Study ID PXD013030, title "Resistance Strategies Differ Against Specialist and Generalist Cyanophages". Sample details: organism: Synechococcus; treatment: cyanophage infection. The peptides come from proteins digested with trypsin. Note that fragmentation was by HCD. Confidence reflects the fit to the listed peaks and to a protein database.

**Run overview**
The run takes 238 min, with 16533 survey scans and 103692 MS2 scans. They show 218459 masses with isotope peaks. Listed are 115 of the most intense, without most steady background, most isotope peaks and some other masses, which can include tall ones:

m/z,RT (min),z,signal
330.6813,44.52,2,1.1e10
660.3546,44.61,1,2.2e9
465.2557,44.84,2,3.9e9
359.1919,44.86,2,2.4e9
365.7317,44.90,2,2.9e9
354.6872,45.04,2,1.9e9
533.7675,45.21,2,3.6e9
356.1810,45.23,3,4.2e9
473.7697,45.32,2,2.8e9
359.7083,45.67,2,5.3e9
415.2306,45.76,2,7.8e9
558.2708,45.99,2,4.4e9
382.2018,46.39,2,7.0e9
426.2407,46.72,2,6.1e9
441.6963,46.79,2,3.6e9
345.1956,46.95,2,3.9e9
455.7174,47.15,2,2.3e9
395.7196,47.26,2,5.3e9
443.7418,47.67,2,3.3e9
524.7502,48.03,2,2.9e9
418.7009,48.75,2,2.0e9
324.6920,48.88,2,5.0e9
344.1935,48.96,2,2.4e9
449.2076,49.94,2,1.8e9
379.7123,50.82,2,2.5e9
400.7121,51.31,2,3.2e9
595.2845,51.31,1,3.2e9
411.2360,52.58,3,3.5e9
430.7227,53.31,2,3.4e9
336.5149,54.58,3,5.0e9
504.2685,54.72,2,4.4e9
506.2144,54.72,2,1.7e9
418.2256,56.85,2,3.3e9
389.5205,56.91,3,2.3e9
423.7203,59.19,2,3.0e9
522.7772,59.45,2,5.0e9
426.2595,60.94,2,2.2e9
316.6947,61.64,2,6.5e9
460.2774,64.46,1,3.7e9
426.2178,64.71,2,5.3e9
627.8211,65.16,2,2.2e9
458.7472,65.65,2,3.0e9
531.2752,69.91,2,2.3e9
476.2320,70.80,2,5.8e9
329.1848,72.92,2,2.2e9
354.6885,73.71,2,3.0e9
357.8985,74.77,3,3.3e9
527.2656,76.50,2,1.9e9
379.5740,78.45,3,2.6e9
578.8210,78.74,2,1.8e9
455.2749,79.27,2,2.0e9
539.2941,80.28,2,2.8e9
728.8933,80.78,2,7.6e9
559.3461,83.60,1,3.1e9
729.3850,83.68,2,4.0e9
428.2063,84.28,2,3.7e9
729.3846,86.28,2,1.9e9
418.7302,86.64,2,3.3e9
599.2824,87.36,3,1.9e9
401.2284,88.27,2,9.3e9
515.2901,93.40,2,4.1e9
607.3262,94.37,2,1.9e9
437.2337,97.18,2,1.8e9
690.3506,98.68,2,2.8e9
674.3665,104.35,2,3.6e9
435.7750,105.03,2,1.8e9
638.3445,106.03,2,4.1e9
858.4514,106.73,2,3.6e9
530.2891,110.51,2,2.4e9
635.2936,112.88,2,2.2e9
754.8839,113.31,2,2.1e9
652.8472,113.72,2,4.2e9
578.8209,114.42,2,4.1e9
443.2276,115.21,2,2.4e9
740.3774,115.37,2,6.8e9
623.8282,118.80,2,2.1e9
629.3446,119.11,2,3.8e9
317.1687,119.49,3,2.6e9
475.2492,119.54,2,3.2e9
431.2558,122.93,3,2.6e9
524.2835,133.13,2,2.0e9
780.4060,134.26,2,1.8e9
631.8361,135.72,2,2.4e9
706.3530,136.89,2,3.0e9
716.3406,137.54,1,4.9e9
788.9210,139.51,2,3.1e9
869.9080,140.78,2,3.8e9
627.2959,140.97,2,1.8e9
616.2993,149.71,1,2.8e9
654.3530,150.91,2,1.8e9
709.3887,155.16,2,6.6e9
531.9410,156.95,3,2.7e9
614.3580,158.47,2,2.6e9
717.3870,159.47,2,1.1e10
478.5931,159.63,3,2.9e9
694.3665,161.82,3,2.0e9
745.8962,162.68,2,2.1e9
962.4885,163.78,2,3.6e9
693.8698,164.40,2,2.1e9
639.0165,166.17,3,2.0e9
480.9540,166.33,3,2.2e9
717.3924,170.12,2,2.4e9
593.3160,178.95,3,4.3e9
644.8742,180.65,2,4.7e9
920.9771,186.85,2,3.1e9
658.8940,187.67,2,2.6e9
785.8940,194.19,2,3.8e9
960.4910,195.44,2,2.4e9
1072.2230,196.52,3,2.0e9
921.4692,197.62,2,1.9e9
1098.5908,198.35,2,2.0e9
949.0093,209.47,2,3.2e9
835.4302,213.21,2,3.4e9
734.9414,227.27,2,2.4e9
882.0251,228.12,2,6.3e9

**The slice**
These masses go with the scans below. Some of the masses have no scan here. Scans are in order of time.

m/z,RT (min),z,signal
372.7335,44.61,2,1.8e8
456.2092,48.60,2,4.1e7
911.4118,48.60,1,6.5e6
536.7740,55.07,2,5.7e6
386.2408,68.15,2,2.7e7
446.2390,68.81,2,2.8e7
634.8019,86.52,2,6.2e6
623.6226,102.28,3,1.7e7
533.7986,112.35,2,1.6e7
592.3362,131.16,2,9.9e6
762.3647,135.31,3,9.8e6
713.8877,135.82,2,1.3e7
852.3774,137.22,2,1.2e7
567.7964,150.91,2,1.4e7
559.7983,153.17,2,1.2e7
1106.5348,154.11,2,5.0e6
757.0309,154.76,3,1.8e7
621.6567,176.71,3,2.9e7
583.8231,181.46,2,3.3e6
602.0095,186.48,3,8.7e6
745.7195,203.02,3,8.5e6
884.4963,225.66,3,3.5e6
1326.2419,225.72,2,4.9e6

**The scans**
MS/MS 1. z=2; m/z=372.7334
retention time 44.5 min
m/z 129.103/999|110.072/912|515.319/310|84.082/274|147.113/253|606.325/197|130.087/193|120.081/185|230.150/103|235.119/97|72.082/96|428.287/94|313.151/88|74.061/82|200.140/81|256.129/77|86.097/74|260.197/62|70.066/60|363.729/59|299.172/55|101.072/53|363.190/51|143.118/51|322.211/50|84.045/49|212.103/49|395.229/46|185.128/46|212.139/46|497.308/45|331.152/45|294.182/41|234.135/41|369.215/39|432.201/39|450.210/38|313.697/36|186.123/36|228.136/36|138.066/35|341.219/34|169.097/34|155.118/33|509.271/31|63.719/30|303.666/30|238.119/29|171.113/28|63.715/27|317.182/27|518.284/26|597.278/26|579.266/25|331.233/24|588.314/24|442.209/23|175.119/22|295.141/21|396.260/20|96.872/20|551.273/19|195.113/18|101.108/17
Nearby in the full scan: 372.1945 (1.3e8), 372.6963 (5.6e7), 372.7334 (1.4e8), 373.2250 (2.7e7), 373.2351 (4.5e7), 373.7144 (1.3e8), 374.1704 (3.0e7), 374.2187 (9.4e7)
First choice: TKSPALK
Conf.: almost certain, 99%
Fragment matches:
147.11	y1
260.20	y2
331.23	y3
428.29	y4
515.32	y5
322.21	y6²⁺
230.15	b2
317.18	b3
129.10	y1-H2O
130.09	y1-NH3
497.31	y5-H2O
313.70	y6-NH3²⁺
212.14	b2-H2O
299.17	b3-H2O
234.14	b5-H2O²⁺
74.06	a1
363.73	precursor-H2O²⁺
238.12	SPA-H2O internal
256.13	SPA internal
369.22	SPAL internal
70.07	immonium P
84.08	immonium K-NH3
86.10	immonium L/I
101.11	immonium K

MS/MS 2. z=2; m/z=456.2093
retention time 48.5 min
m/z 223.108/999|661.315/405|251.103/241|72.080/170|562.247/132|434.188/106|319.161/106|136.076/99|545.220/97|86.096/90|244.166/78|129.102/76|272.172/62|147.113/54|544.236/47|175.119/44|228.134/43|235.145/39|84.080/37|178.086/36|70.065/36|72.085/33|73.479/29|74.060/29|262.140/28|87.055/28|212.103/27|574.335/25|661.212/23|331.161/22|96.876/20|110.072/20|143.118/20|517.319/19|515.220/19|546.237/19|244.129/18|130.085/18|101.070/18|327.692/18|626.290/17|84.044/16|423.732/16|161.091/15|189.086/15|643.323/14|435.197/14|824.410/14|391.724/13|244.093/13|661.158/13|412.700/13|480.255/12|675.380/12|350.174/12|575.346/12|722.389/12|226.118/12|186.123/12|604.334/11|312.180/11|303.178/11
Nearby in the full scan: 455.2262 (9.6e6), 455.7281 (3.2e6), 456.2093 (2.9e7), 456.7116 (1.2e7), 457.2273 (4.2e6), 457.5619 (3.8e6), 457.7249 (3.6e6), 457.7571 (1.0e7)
First choice: SYVQDGN(deam)K
Conf.: almost certain, 99%
Fragment matches:
147.11	y1
262.14	y2
319.16	y3
434.19	y4
562.25	y5
661.32	y6
331.16	y6²⁺
251.10	b2
350.17	b3
129.10	y1-H2O
130.09	y1-NH3
244.13	y2-H2O
544.24	y5-H2O
545.22	y5-NH3
223.11	a2
228.13	VQ internal
244.09	QD internal
72.08	immonium V
84.04	immonium Q-NH3
84.08	immonium K-NH3
101.07	immonium Q
136.08	immonium Y

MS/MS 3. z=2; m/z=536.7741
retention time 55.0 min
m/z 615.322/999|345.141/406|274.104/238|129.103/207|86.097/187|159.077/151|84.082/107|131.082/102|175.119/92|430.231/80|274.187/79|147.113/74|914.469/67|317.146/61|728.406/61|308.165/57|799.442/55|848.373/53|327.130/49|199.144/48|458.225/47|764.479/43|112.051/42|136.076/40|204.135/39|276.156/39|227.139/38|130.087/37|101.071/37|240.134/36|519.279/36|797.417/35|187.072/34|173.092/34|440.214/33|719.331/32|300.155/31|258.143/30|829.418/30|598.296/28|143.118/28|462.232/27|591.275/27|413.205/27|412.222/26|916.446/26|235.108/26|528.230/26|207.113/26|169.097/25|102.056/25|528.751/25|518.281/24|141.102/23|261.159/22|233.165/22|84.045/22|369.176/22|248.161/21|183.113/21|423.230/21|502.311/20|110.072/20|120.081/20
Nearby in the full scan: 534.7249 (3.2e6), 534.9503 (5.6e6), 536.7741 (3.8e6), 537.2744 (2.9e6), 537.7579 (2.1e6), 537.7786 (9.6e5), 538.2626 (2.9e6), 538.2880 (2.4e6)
First choice: SADAIPQQSR
Conf.: almost certain, 99%
Fragment matches:
175.12	y1
615.32	y5
308.17	y5²⁺
728.41	y6
799.44	y7
914.47	y8
159.08	b2
274.10	b3
345.14	b4
458.23	b5
598.30	y5-NH3
327.13	b4-H2O
440.21	b5-H2O
131.08	a2
317.15	a4
430.23	a5
187.07	AD internal
300.16	DAI internal
84.05	immonium Q-NH3
86.10	immonium L/I
101.07	immonium Q

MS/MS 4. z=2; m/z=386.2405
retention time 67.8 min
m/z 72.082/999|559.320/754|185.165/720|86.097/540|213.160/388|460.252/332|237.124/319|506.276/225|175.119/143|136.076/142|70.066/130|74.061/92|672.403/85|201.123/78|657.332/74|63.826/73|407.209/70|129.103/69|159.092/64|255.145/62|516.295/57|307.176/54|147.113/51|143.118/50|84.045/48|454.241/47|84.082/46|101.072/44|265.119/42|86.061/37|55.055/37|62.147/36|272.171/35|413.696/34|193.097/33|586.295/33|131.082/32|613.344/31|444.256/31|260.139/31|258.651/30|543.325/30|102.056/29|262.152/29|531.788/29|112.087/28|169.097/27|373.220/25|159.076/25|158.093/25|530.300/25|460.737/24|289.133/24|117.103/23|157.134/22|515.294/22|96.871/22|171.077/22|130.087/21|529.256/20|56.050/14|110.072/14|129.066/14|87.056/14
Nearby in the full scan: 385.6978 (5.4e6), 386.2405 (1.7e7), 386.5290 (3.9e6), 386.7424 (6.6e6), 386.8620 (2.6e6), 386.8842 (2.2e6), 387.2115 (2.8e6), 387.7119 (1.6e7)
First choice: VLVSTPR
Conf.: almost certain, 99%
Fragment matches:
175.12	y1
272.17	y2
373.22	y3
460.25	y4
559.32	y5
672.40	y6
213.16	b2
158.09	y1-NH3
255.15	y2-NH3
185.17	a2
70.07	immonium P
72.08	immonium V
74.06	immonium T
86.10	immonium L/I
112.09	immonium R-NH3

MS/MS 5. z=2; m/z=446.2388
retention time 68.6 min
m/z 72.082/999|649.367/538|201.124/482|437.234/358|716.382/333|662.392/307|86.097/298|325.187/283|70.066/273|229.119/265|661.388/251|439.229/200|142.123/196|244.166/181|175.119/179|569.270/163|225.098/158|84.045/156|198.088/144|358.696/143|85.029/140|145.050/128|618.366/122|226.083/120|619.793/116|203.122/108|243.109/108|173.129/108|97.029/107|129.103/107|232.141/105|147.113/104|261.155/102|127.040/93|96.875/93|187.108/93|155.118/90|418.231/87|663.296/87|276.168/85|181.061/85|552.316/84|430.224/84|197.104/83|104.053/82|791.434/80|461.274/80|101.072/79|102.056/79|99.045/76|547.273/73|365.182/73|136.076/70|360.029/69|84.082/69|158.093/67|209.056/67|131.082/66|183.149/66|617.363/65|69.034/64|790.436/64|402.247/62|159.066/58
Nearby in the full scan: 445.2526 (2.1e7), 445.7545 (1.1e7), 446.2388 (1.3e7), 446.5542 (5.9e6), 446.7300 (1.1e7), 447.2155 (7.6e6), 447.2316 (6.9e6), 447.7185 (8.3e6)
First choice: QNPLYTR
Conf.: almost certain, 99%
Fragment matches:
175.12	y1
276.17	y2
439.23	y3
552.32	y4
649.37	y5
325.19	y5²⁺
243.11	b2
158.09	y1-NH3
225.10	b2-H2O
226.08	b2-NH3
101.07	a1
437.23	precursor-H2O²⁺
70.07	immonium P
84.05	immonium Q-NH3
86.10	immonium L/I
136.08	immonium Y

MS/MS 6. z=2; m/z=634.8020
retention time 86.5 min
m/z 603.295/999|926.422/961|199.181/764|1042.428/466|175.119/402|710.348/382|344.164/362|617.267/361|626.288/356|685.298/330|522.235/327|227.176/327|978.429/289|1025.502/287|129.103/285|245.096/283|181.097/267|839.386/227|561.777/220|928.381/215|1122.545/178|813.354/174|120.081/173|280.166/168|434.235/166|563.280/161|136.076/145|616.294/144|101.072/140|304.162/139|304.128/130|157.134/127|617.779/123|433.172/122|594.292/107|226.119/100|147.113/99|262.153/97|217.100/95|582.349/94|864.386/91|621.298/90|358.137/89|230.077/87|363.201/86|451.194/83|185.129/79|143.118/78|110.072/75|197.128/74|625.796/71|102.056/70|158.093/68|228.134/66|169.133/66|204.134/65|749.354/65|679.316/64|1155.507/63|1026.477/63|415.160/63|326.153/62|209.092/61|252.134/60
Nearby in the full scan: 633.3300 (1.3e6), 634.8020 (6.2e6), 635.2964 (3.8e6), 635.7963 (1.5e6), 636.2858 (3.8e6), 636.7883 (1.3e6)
First choice: LLNDQYAM(ox)ER
Conf.: almost certain, 99%
Fragment matches:
175.12	y1
304.16	y2
451.19	y3
522.24	y4
685.30	y5
813.35	y6
928.38	y7
1042.43	y8
1155.51	y9
227.18	b2
158.09	y1-NH3
621.30	y5-CH4SO
749.35	y6-CH4SO
864.39	y7-CH4SO
978.43	y8-CH4SO
199.18	a2
625.80	precursor-H2O²⁺
626.29	precursor-NH3²⁺
358.14	NDQ internal
101.07	immonium Q
102.06	immonium E
136.08	immonium Y
Probable second peptide in the scan: M(ox)PVSEFEATSR, 2+, precursor 635.29. Ions: b2 245.10, y2 262.15, b3 344.16, y3 363.20, y4 434.24, y5 563.28, y6 710.35, y7 839.39, y8 926.42, y10 1122.55

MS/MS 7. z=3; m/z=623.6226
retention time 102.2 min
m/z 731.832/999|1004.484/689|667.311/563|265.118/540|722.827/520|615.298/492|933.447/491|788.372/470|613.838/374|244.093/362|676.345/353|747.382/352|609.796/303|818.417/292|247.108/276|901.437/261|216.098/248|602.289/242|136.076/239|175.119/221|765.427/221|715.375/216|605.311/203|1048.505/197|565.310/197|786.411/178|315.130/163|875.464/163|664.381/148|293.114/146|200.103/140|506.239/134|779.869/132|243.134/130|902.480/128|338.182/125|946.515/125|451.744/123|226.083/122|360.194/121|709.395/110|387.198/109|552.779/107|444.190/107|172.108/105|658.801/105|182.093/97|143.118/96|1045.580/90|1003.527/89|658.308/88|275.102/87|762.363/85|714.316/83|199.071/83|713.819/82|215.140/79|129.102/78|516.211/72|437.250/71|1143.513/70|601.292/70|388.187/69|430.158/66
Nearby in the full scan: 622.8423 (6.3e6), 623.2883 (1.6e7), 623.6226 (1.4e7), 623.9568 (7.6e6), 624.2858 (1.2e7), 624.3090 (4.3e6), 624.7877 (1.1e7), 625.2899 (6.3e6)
First choice: no reliable match
Some peaks fit a peptide that may have been co-isolated: NEADAAAVEAMR, 2+, precursor 624.29. Ions: y1 175.12, b2 244.09, b3 315.13, b4 430.16, y4 506.24, y5 605.31, y6 676.35, y7 747.38, y8 818.42, y9 933.45, y10 1004.48

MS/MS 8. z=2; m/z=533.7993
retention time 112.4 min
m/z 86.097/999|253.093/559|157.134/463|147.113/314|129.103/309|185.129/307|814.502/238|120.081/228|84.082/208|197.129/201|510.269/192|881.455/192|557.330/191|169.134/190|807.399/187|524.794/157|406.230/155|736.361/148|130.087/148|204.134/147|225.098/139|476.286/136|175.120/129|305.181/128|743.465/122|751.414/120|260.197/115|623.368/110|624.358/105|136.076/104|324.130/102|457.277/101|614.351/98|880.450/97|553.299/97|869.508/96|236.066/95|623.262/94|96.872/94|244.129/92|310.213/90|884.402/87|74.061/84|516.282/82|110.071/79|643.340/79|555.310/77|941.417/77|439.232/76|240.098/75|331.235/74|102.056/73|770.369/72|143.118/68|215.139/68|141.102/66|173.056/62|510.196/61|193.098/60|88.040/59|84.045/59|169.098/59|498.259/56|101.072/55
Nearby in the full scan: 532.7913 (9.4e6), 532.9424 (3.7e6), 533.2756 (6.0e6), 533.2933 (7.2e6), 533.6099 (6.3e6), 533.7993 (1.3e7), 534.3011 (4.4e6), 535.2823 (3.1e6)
First choice: DHADALLAIK
Conf.: almost certain, 99%
Fragment matches:
147.11	y1
260.20	y2
331.24	y3
743.47	y7
814.50	y8
476.29	y9²⁺
253.09	b2
324.13	b3
510.20	b5
736.36	b7
807.40	b8
129.10	y1-H2O
130.09	y1-NH3
88.04	a1
225.10	a2
524.79	precursor-H2O²⁺
84.08	immonium K-NH3
86.10	immonium L/I
110.07	immonium H

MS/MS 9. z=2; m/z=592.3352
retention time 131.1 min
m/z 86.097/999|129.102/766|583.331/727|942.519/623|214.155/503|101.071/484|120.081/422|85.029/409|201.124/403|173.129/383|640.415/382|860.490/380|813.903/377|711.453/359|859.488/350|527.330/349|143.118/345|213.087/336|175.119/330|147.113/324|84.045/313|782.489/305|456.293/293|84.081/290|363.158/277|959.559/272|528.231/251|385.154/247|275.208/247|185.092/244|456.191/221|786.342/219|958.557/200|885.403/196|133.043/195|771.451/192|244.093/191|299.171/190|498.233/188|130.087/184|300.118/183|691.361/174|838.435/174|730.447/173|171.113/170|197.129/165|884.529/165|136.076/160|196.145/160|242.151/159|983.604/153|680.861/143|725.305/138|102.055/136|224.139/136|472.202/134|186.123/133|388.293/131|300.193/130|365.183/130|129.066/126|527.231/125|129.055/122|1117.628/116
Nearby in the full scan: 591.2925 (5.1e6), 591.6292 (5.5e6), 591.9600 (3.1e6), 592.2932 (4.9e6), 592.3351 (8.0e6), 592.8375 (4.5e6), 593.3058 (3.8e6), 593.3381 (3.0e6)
First choice: QIC(cam)AALAPALR
Conf.: almost certain, 99%
Fragment matches:
175.12	y1
456.29	y4
527.33	y5
640.42	y6
711.45	y7
782.49	y8
942.52	y9
242.15	b2
224.14	b2-H2O
385.15	b3-NH3
456.19	b4-NH3
527.23	b5-NH3
101.07	a1
214.16	a2
583.33	precursor-H2O²⁺
84.05	immonium Q-NH3
86.10	immonium L/I
133.04	immonium C(cam)

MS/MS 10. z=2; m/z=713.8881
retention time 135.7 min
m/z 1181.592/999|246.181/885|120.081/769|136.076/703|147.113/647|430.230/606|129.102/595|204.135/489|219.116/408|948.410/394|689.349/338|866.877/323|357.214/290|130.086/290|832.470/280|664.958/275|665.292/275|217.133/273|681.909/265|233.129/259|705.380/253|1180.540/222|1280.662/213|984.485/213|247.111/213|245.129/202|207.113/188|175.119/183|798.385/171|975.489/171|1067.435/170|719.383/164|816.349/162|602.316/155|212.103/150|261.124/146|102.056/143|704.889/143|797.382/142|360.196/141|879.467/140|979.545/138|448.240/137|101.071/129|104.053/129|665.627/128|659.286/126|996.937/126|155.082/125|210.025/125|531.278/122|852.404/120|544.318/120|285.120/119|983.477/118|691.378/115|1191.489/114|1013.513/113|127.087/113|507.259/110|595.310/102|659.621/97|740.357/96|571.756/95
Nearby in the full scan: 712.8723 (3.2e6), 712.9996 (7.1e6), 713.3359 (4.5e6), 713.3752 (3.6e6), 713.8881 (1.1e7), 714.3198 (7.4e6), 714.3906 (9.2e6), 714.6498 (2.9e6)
First choice: RLYGTQLFSDVK
Conf.: highly likely, 90%
Fragment matches:
147.11	y1
246.18	y2
448.24	y4
595.31	y5
719.38	b6
360.20	b6²⁺
832.47	b7
979.55	b8
1181.59	b10
1280.66	b11
129.10	y1-H2O
130.09	y1-NH3
430.23	y4-H2O
704.89	precursor-H2O²⁺
705.38	precursor-NH3²⁺
101.07	immonium Q
120.08	immonium F
136.08	immonium Y

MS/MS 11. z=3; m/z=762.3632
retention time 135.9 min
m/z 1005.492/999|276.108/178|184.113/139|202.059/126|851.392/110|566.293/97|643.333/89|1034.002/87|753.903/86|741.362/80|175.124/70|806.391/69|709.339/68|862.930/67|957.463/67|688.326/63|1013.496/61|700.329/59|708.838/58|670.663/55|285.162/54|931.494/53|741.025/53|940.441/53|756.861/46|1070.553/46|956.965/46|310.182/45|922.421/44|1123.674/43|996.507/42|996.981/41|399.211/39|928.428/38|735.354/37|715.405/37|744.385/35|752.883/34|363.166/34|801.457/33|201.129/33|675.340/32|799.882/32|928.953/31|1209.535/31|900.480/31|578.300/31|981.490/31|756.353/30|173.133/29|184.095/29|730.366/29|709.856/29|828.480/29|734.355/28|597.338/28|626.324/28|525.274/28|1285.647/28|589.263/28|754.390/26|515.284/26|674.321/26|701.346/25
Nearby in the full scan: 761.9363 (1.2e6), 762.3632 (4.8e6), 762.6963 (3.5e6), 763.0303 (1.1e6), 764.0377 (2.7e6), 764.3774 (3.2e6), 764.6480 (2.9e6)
First choice: (cam)-AM(ox)PGMLVFRPGDANETSGAYK
Conf.: more likely than not, 75%
Fragment matches:
525.27	y5
626.32	y6
940.44	y9
1209.54	y12
756.86	y14²⁺
806.39	y15²⁺
862.93	y16²⁺
956.97	y18²⁺
1005.49	y19²⁺
670.66	y19³⁺
708.84	b13²⁺
851.39	y8-H2O
922.42	y9-H2O
674.32	y13-H2O²⁺
996.98	y19-NH3²⁺
578.30	b10-H2O²⁺
700.33	b13-NH3²⁺
741.03	precursor-CH4SO³⁺
756.35	precursor-H2O³⁺
709.34	b13²⁺ iso1
741.36	precursor-CH4SO³⁺ iso1
957.46	y18²⁺ iso1

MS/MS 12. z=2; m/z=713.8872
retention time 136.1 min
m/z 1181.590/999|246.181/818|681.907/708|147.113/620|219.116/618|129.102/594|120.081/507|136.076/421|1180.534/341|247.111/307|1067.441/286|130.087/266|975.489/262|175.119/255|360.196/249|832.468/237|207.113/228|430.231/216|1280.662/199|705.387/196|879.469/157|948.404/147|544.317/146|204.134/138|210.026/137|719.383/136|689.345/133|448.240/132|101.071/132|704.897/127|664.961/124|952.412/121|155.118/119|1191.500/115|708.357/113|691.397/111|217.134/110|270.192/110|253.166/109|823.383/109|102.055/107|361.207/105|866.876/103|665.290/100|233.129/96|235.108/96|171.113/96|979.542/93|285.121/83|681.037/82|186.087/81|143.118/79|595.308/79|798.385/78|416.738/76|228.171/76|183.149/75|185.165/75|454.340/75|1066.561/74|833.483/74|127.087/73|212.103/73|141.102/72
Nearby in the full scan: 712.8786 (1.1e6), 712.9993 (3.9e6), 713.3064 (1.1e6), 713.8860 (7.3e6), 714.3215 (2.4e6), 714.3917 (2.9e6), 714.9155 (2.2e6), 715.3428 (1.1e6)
The same precursor as scan 10 and at about the same time. Recurring here: scan 10's b7, b8, b10, b11, y1, y2, y4 and y5.
First choice: RLYGTQLFSDVK
Conf.: almost certain, 99%
Fragment matches:
147.11	y1
246.18	y2
361.21	y3
448.24	y4
595.31	y5
270.19	b2
719.38	b6
360.20	b6²⁺
832.47	b7
416.74	b7²⁺
979.54	b8
1066.56	b9
1181.59	b10
1280.66	b11
129.10	y1-H2O
130.09	y1-NH3
228.17	y2-H2O
430.23	y4-H2O
253.17	b2-NH3
207.11	FS-CO internal
235.11	FS internal
101.07	immonium Q
120.08	immonium F
136.08	immonium Y

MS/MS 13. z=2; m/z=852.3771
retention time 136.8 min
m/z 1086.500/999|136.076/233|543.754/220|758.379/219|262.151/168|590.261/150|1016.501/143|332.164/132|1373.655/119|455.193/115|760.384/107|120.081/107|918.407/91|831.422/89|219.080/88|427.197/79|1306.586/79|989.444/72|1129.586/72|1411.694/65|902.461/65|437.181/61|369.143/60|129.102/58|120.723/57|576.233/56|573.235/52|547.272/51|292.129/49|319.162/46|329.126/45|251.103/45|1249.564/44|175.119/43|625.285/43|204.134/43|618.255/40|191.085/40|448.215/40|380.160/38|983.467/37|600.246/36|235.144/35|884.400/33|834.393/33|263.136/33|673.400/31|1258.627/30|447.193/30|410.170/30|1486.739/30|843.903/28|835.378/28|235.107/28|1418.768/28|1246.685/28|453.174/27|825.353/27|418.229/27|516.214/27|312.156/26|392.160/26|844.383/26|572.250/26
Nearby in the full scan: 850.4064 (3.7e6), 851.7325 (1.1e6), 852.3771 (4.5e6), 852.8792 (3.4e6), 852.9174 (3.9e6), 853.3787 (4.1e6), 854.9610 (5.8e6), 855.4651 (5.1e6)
First choice: YSFGYPAC(cam)PNVADSR
Conf.: almost certain, 99%
Fragment matches:
175.12	y1
262.15	y2
448.22	y4
758.38	y7
918.41	y8
989.44	y9
1086.50	y10
543.75	y10²⁺
1249.56	y11
625.29	y11²⁺
1306.59	y12
251.10	b2
455.19	b4
618.26	b5
380.16	b3-H2O
437.18	b4-H2O
600.25	b5-H2O
427.20	a4
590.26	a5
235.11	SF internal
292.13	SFG internal
329.13	PAC(cam) internal
120.08	immonium F
136.08	immonium Y

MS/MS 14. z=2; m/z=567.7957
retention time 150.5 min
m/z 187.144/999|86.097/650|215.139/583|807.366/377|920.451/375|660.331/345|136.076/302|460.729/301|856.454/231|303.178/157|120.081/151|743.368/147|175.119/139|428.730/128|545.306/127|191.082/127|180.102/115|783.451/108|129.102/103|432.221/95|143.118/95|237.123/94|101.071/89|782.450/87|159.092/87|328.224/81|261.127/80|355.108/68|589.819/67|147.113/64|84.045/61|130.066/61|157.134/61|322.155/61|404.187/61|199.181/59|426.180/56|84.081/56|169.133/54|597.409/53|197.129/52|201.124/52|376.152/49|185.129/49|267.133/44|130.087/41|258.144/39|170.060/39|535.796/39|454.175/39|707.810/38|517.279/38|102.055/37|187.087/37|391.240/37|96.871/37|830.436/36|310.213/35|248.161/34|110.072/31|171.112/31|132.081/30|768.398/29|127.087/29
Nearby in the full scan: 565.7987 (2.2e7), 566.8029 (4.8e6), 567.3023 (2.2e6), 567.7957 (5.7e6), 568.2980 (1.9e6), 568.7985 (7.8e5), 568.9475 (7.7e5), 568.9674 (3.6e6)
First choice: TLLM(ox)DLEQR
Conf.: almost certain, 99%
Fragment matches:
175.12	y1
303.18	y2
432.22	y3
545.31	y4
660.33	y5
807.37	y6
404.19	y6²⁺
920.45	y7
460.73	y7²⁺
215.14	b2
328.22	b3
322.16	y5-NH3²⁺
743.37	y6-CH4SO
856.45	y7-CH4SO
428.73	y7-CH4SO²⁺
197.13	b2-H2O
310.21	b3-H2O
187.14	a2
535.80	precursor-CH4SO²⁺
261.13	LM(ox) internal
376.15	LM(ox)D internal
84.05	immonium E-H2O
86.10	immonium L/I
101.07	immonium Q
102.06	immonium E

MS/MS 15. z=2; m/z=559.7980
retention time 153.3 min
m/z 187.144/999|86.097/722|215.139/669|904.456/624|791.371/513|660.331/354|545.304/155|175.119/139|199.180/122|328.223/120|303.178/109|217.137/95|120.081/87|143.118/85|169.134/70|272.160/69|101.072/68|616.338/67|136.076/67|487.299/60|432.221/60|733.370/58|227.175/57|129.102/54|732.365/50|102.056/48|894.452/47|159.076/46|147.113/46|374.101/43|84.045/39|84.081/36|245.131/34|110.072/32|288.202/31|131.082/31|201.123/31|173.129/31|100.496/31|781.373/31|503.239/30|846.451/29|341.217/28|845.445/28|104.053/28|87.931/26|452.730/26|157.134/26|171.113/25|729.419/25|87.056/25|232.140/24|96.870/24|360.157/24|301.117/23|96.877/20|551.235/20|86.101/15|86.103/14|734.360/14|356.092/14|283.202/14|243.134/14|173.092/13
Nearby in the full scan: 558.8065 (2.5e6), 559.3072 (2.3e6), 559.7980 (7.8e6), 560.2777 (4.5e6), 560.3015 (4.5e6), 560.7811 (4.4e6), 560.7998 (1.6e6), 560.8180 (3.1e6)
Compared with scan 14, the neutral mass is about 16.00 Da lighter. Shared peaks include that scan's b2, b3, y1, y2, y3, y4 and y5. Shifted by that mass, divided by the ion's charge: scan 14's y6 to 791.37, y7 to 904.46, y7²⁺ to 452.73.
First choice: TLLMDLEQR
Conf.: almost certain, 99%
Fragment matches:
175.12	y1
303.18	y2
432.22	y3
545.30	y4
660.33	y5
791.37	y6
904.46	y7
452.73	y7²⁺
215.14	b2
328.22	b3
187.14	a2
199.18	LL-CO internal
217.14	LM-CO internal
227.18	LL internal
243.13	LE internal
245.13	LM internal
360.16	LMD internal
84.05	immonium E-H2O
86.10	immonium L/I
101.07	immonium Q
102.06	immonium E
104.05	immonium M

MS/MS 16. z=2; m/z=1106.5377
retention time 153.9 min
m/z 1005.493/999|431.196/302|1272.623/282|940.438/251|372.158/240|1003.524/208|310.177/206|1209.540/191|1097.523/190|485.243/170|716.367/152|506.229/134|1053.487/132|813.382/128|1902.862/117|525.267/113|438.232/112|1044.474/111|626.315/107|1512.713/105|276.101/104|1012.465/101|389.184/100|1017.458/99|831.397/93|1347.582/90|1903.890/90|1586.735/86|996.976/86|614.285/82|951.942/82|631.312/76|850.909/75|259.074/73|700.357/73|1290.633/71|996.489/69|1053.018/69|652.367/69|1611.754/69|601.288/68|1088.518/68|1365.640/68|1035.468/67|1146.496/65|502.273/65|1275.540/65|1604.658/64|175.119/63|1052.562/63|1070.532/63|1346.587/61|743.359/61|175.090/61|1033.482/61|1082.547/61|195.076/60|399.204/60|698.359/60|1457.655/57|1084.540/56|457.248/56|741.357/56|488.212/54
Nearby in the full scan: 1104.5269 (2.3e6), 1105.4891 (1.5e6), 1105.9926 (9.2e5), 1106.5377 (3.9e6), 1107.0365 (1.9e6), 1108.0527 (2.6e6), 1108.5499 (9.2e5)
First choice: AMPGMLVFRPGDANETSGAYK
Conf.: almost certain, 99%
Fragment matches:
310.18	y2
438.23	y4
525.27	y5
626.32	y6
940.44	y9
1209.54	y12
1365.64	y13
1512.71	y14
1005.49	y19²⁺
601.29	b6
700.36	b7
1003.52	b9
1272.62	b12
1586.74	b15
1902.86	b19
951.94	b19²⁺
1033.48	b20²⁺
996.49	y19-H2O²⁺
996.98	y19-NH3²⁺
175.09	a2
1097.52	precursor-H2O²⁺
399.20	PGML internal

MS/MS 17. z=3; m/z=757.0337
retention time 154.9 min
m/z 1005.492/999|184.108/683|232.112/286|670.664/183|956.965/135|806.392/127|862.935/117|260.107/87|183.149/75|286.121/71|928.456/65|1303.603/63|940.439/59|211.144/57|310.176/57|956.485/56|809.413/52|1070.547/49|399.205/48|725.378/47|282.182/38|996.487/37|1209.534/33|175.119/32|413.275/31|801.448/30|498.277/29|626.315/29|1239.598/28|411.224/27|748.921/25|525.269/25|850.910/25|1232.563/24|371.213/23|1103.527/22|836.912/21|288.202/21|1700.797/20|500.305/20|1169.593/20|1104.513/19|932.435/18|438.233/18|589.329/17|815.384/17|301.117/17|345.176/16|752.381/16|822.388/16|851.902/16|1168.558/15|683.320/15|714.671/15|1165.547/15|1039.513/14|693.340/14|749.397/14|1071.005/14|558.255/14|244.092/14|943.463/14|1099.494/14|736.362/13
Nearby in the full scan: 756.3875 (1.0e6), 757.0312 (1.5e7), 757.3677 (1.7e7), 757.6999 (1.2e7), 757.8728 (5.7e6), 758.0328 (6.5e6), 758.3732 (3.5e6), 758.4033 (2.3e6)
Relative to scan 16, this peptide measures about 57.02 Da heavier. The peaks in common include scan 16's y2, y4, y5, y6, y9, y12 and y19²⁺.
First choice: (cam)-AMPGMLVFRPGDANETSGAYK
Conf.: more likely than not, 75%
Other candidates: AM(cam)PGMLVFRPGDANETSGAYK - less likely, 5%
These differ only in where the modification sits.
Fragment matches (best match):
310.18	y2
438.23	y4
525.27	y5
626.32	y6
940.44	y9
1209.53	y12
683.32	y13²⁺
806.39	y15²⁺
862.94	y16²⁺
928.46	y17²⁺
956.97	y18²⁺
1005.49	y19²⁺
670.66	y19³⁺
1071.01	y20²⁺
260.11	b2
822.39	b15²⁺
996.49	y19-H2O²⁺
232.11	a2
244.09	NE internal
286.12	MPG internal
301.12	DAN internal
399.21	PGML internal
498.28	PGMLV internal

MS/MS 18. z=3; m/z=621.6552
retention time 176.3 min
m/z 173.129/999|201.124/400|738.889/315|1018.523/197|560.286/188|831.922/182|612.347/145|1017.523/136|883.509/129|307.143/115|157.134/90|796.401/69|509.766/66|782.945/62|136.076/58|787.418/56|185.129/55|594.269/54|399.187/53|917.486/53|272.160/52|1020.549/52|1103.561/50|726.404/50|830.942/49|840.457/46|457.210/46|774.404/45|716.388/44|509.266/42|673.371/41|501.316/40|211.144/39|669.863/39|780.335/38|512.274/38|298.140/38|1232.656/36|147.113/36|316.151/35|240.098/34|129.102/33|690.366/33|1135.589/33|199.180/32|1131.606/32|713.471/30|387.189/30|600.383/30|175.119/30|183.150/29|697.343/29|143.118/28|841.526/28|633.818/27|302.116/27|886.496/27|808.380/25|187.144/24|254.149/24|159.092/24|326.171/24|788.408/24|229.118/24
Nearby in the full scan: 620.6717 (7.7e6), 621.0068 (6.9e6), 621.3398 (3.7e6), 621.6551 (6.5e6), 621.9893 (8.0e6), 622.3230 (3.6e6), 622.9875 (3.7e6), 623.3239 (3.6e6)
First choice: SLADPLMDHPLLPGVC(cam)K
Conf.: almost certain, 99%
Fragment matches:
147.11	y1
307.14	y2
560.29	y5
673.37	y6
883.51	y8
1135.59	y10
633.82	y11²⁺
690.37	y12²⁺
738.89	y13²⁺
796.40	y14²⁺
831.92	y15²⁺
201.12	b2
272.16	b3
387.19	b4
129.10	y1-H2O
254.15	b3-H2O
173.13	a2
157.13	LA-CO internal
183.15	PL-CO internal
185.13	LA internal
211.14	PL internal
326.17	DPL internal
457.21	DPLM internal
594.27	PLMDH internal

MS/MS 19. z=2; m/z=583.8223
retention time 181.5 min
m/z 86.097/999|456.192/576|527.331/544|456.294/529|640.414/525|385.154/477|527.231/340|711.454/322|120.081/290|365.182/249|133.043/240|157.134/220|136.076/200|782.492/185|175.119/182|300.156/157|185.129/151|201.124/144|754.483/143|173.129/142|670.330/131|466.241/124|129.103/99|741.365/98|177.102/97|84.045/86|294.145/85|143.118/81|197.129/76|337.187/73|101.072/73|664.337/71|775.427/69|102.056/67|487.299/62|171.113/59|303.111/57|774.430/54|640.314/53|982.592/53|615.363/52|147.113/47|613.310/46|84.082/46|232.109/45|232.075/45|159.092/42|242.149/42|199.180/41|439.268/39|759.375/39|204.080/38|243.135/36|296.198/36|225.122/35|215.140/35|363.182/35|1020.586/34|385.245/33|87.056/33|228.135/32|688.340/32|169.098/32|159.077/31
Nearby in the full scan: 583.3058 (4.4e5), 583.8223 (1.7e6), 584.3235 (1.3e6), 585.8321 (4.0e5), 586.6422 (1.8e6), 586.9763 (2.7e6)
Compared with scan 9, this peptide measures about 17.03 Da lighter. Shared peaks include that scan's y1, y4, y5, y6, y7 and y8. Shifted by that mass: that scan's b2 to 225.12.
First choice: (pyro)-QIC(cam)AALAPALR
Conf.: almost certain, 99%
Fragment matches:
175.12	y1
456.29	y4
527.33	y5
640.41	y6
711.45	y7
782.49	y8
225.12	b2
385.15	b3
456.19	b4
527.23	b5
640.31	b6
439.27	y4-NH3
84.05	a1
197.13	a2
157.13	AL-CO internal
169.10	AP internal
185.13	AL internal
204.08	C(cam)A-CO internal
232.08	C(cam)A internal
303.11	C(cam)AA internal
86.10	immonium L/I
101.07	immonium Q
133.04	immonium C(cam)

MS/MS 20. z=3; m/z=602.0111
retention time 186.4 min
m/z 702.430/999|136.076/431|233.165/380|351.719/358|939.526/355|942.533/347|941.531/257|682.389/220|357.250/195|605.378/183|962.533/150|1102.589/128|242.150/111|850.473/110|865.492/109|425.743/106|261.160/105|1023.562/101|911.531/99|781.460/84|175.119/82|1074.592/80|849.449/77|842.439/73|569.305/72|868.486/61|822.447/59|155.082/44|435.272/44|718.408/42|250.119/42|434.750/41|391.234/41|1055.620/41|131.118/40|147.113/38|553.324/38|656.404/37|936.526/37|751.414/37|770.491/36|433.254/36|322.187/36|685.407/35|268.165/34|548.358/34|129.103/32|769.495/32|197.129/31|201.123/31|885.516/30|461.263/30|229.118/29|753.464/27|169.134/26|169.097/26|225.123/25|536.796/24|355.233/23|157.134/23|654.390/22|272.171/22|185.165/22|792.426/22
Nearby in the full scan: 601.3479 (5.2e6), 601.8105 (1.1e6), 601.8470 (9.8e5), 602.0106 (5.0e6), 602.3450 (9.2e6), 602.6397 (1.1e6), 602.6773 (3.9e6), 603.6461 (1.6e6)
First choice: TDRPVLVSAYPGLLFR
Conf.: almost certain, 99%
Fragment matches:
175.12	y1
322.19	y2
435.27	y3
548.36	y4
605.38	y5
702.43	y6
351.72	y6²⁺
865.49	y7
433.25	y7²⁺
936.53	y8
1023.56	y9
569.31	b5
682.39	b6
781.46	b7
391.23	b7²⁺
868.49	b8
434.75	b8²⁺
939.53	b9
1102.59	b10
685.41	y6-NH3
850.47	b8-H2O
425.74	b8-H2O²⁺
461.26	b9-H2O²⁺
654.39	a6
753.46	a7
911.53	a9
1074.59	a10
155.08	PG internal
169.13	PV-CO internal
197.13	PV internal
233.17	LF-CO internal
261.16	LF internal
268.17	PGL internal
136.08	immonium Y

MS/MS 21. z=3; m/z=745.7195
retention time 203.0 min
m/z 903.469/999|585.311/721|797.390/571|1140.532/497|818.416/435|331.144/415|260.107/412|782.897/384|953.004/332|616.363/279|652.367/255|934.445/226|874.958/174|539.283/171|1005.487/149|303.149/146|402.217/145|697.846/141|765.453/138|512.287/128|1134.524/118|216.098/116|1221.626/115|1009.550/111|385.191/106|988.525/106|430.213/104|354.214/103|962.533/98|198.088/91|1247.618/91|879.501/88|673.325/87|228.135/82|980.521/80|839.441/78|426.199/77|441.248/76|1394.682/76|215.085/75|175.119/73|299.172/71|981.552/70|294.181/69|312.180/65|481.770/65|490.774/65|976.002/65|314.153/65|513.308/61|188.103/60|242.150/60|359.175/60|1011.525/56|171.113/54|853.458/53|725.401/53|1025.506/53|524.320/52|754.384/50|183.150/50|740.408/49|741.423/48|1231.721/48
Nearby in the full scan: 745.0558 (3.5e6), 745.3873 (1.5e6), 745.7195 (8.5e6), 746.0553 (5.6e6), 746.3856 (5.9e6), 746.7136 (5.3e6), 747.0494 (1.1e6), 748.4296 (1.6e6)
First choice: AGMAVGLAGLFLEAHPDPNQAR
Conf.: almost certain, 99%
Fragment matches:
175.12	y1
585.31	y5
797.39	y7
934.45	y8
1005.49	y9
1134.52	y10
1247.62	y11
1394.68	y12
697.85	y12²⁺
754.38	y13²⁺
782.90	y14²⁺
818.42	y15²⁺
874.96	y16²⁺
903.47	y17²⁺
953.00	y18²⁺
260.11	b3
331.14	b4
430.21	b5
988.53	b11
303.15	a4
402.22	a5
171.11	AV internal
228.14	AVG internal
242.15	GLA internal
299.17	GLAG internal
359.18	GMAV internal

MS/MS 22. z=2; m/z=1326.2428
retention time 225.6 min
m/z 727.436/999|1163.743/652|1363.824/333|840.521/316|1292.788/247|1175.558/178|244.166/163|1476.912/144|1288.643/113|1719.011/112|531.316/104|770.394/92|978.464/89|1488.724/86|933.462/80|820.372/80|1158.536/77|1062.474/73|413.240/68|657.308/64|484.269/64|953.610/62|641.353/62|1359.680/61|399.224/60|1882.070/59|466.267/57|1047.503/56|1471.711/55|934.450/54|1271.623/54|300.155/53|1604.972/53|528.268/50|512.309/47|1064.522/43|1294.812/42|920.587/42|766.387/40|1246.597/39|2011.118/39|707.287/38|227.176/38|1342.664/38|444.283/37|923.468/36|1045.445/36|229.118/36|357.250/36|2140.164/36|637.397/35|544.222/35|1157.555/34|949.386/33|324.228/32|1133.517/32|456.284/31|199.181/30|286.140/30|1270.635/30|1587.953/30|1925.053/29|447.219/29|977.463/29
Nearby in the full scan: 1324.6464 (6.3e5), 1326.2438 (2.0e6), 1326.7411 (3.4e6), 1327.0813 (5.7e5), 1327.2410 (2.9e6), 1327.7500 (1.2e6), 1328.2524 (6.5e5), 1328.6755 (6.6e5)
First choice: LIADVEEYNQLAEPLIIPVSSLPK
Conf.: highly likely, 90%
Fragment matches:
244.17	y2
357.25	y3
444.28	y4
531.32	y5
727.44	y7
840.52	y8
953.61	y9
1163.74	y11
1292.79	y12
1363.82	y13
1476.91	y14
1604.97	y15
1719.01	y16
1882.07	y17
2011.12	y18
2140.16	y19
227.18	b2
413.24	b4
512.31	b5
641.35	b6
770.39	b7
933.46	b8
1047.50	b9
1175.56	b10
1288.64	b11
1359.68	b12
1488.72	b13
1925.05	b17
1587.95	y15-NH3
1157.56	b10-H2O
1158.54	b10-NH3
1270.64	b11-H2O
1271.62	b11-NH3
1342.66	b12-NH3
1471.71	b13-NH3
199.18	a2
229.12	VE internal
286.14	ADV internal
300.16	IAD internal
324.23	PLI internal
399.22	IADV internal

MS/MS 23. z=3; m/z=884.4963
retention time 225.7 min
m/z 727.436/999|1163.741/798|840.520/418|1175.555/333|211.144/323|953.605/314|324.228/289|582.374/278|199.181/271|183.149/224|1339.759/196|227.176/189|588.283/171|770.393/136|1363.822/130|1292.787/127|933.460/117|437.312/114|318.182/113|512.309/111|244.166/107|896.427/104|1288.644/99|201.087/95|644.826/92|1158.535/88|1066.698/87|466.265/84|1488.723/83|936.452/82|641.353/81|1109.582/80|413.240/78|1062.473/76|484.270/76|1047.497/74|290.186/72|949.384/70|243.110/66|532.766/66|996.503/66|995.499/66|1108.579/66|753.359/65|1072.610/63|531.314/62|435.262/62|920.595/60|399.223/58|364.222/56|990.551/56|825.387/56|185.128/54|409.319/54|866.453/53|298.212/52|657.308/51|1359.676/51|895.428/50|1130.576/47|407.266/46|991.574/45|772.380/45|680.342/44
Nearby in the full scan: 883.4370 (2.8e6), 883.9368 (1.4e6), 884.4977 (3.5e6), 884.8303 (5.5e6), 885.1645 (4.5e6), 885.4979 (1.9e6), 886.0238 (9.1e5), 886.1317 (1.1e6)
Same neutral mass as scan 22, at another charge and at about the same time. The peaks in common include scan 22's y2, y5, y7, y8, y9, y11, y12 and y13.
First choice: LIADVEEYNQLAEPLIIPVSSLPK
Conf.: highly likely, 90%
Fragment matches:
244.17	y2
531.31	y5
727.44	y7
364.22	y7²⁺
840.52	y8
953.61	y9
1066.70	y10
1163.74	y11
582.37	y11²⁺
1292.79	y12
1363.82	y13
227.18	b2
298.21	b3
413.24	b4
512.31	b5
641.35	b6
770.39	b7
933.46	b8
1047.50	b9
1175.56	b10
1288.64	b11
1359.68	b12
1488.72	b13
1158.54	b10-NH3
199.18	a2
183.15	PL-CO internal
185.13	IA internal
201.09	AE internal
211.14	PL internal
243.11	NQ internal
324.23	PLI internal
399.22	IADV internal
437.31	PLII internal

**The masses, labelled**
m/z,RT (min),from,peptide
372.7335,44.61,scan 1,TKSPALK
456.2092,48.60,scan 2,SYVQDGN(deam)K
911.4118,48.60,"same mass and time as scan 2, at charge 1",SYVQDGN(deam)K
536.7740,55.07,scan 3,SADAIPQQSR
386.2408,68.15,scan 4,VLVSTPR
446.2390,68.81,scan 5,QNPLYTR
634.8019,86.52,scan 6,LLNDQYAM(ox)ER
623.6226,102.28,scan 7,unknown
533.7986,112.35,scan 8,DHADALLAIK
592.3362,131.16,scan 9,QIC(cam)AALAPALR
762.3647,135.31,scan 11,(cam)-AM(ox)PGMLVFRPGDANETSGAYK (uncertain)
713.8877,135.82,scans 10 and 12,RLYGTQLFSDVK
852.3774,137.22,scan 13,YSFGYPAC(cam)PNVADSR
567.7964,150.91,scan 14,TLLM(ox)DLEQR
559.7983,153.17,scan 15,TLLMDLEQR
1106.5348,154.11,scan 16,AMPGMLVFRPGDANETSGAYK
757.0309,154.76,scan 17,(cam)-AMPGMLVFRPGDANETSGAYK (uncertain)
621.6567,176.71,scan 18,SLADPLMDHPLLPGVC(cam)K
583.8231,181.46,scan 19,(pyro)-QIC(cam)AALAPALR
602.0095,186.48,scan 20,TDRPVLVSAYPGLLFR
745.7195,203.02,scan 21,AGMAVGLAGLFLEAHPDPNQAR
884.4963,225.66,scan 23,LIADVEEYNQLAEPLIIPVSSLPK
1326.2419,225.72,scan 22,LIADVEEYNQLAEPLIIPVSSLPK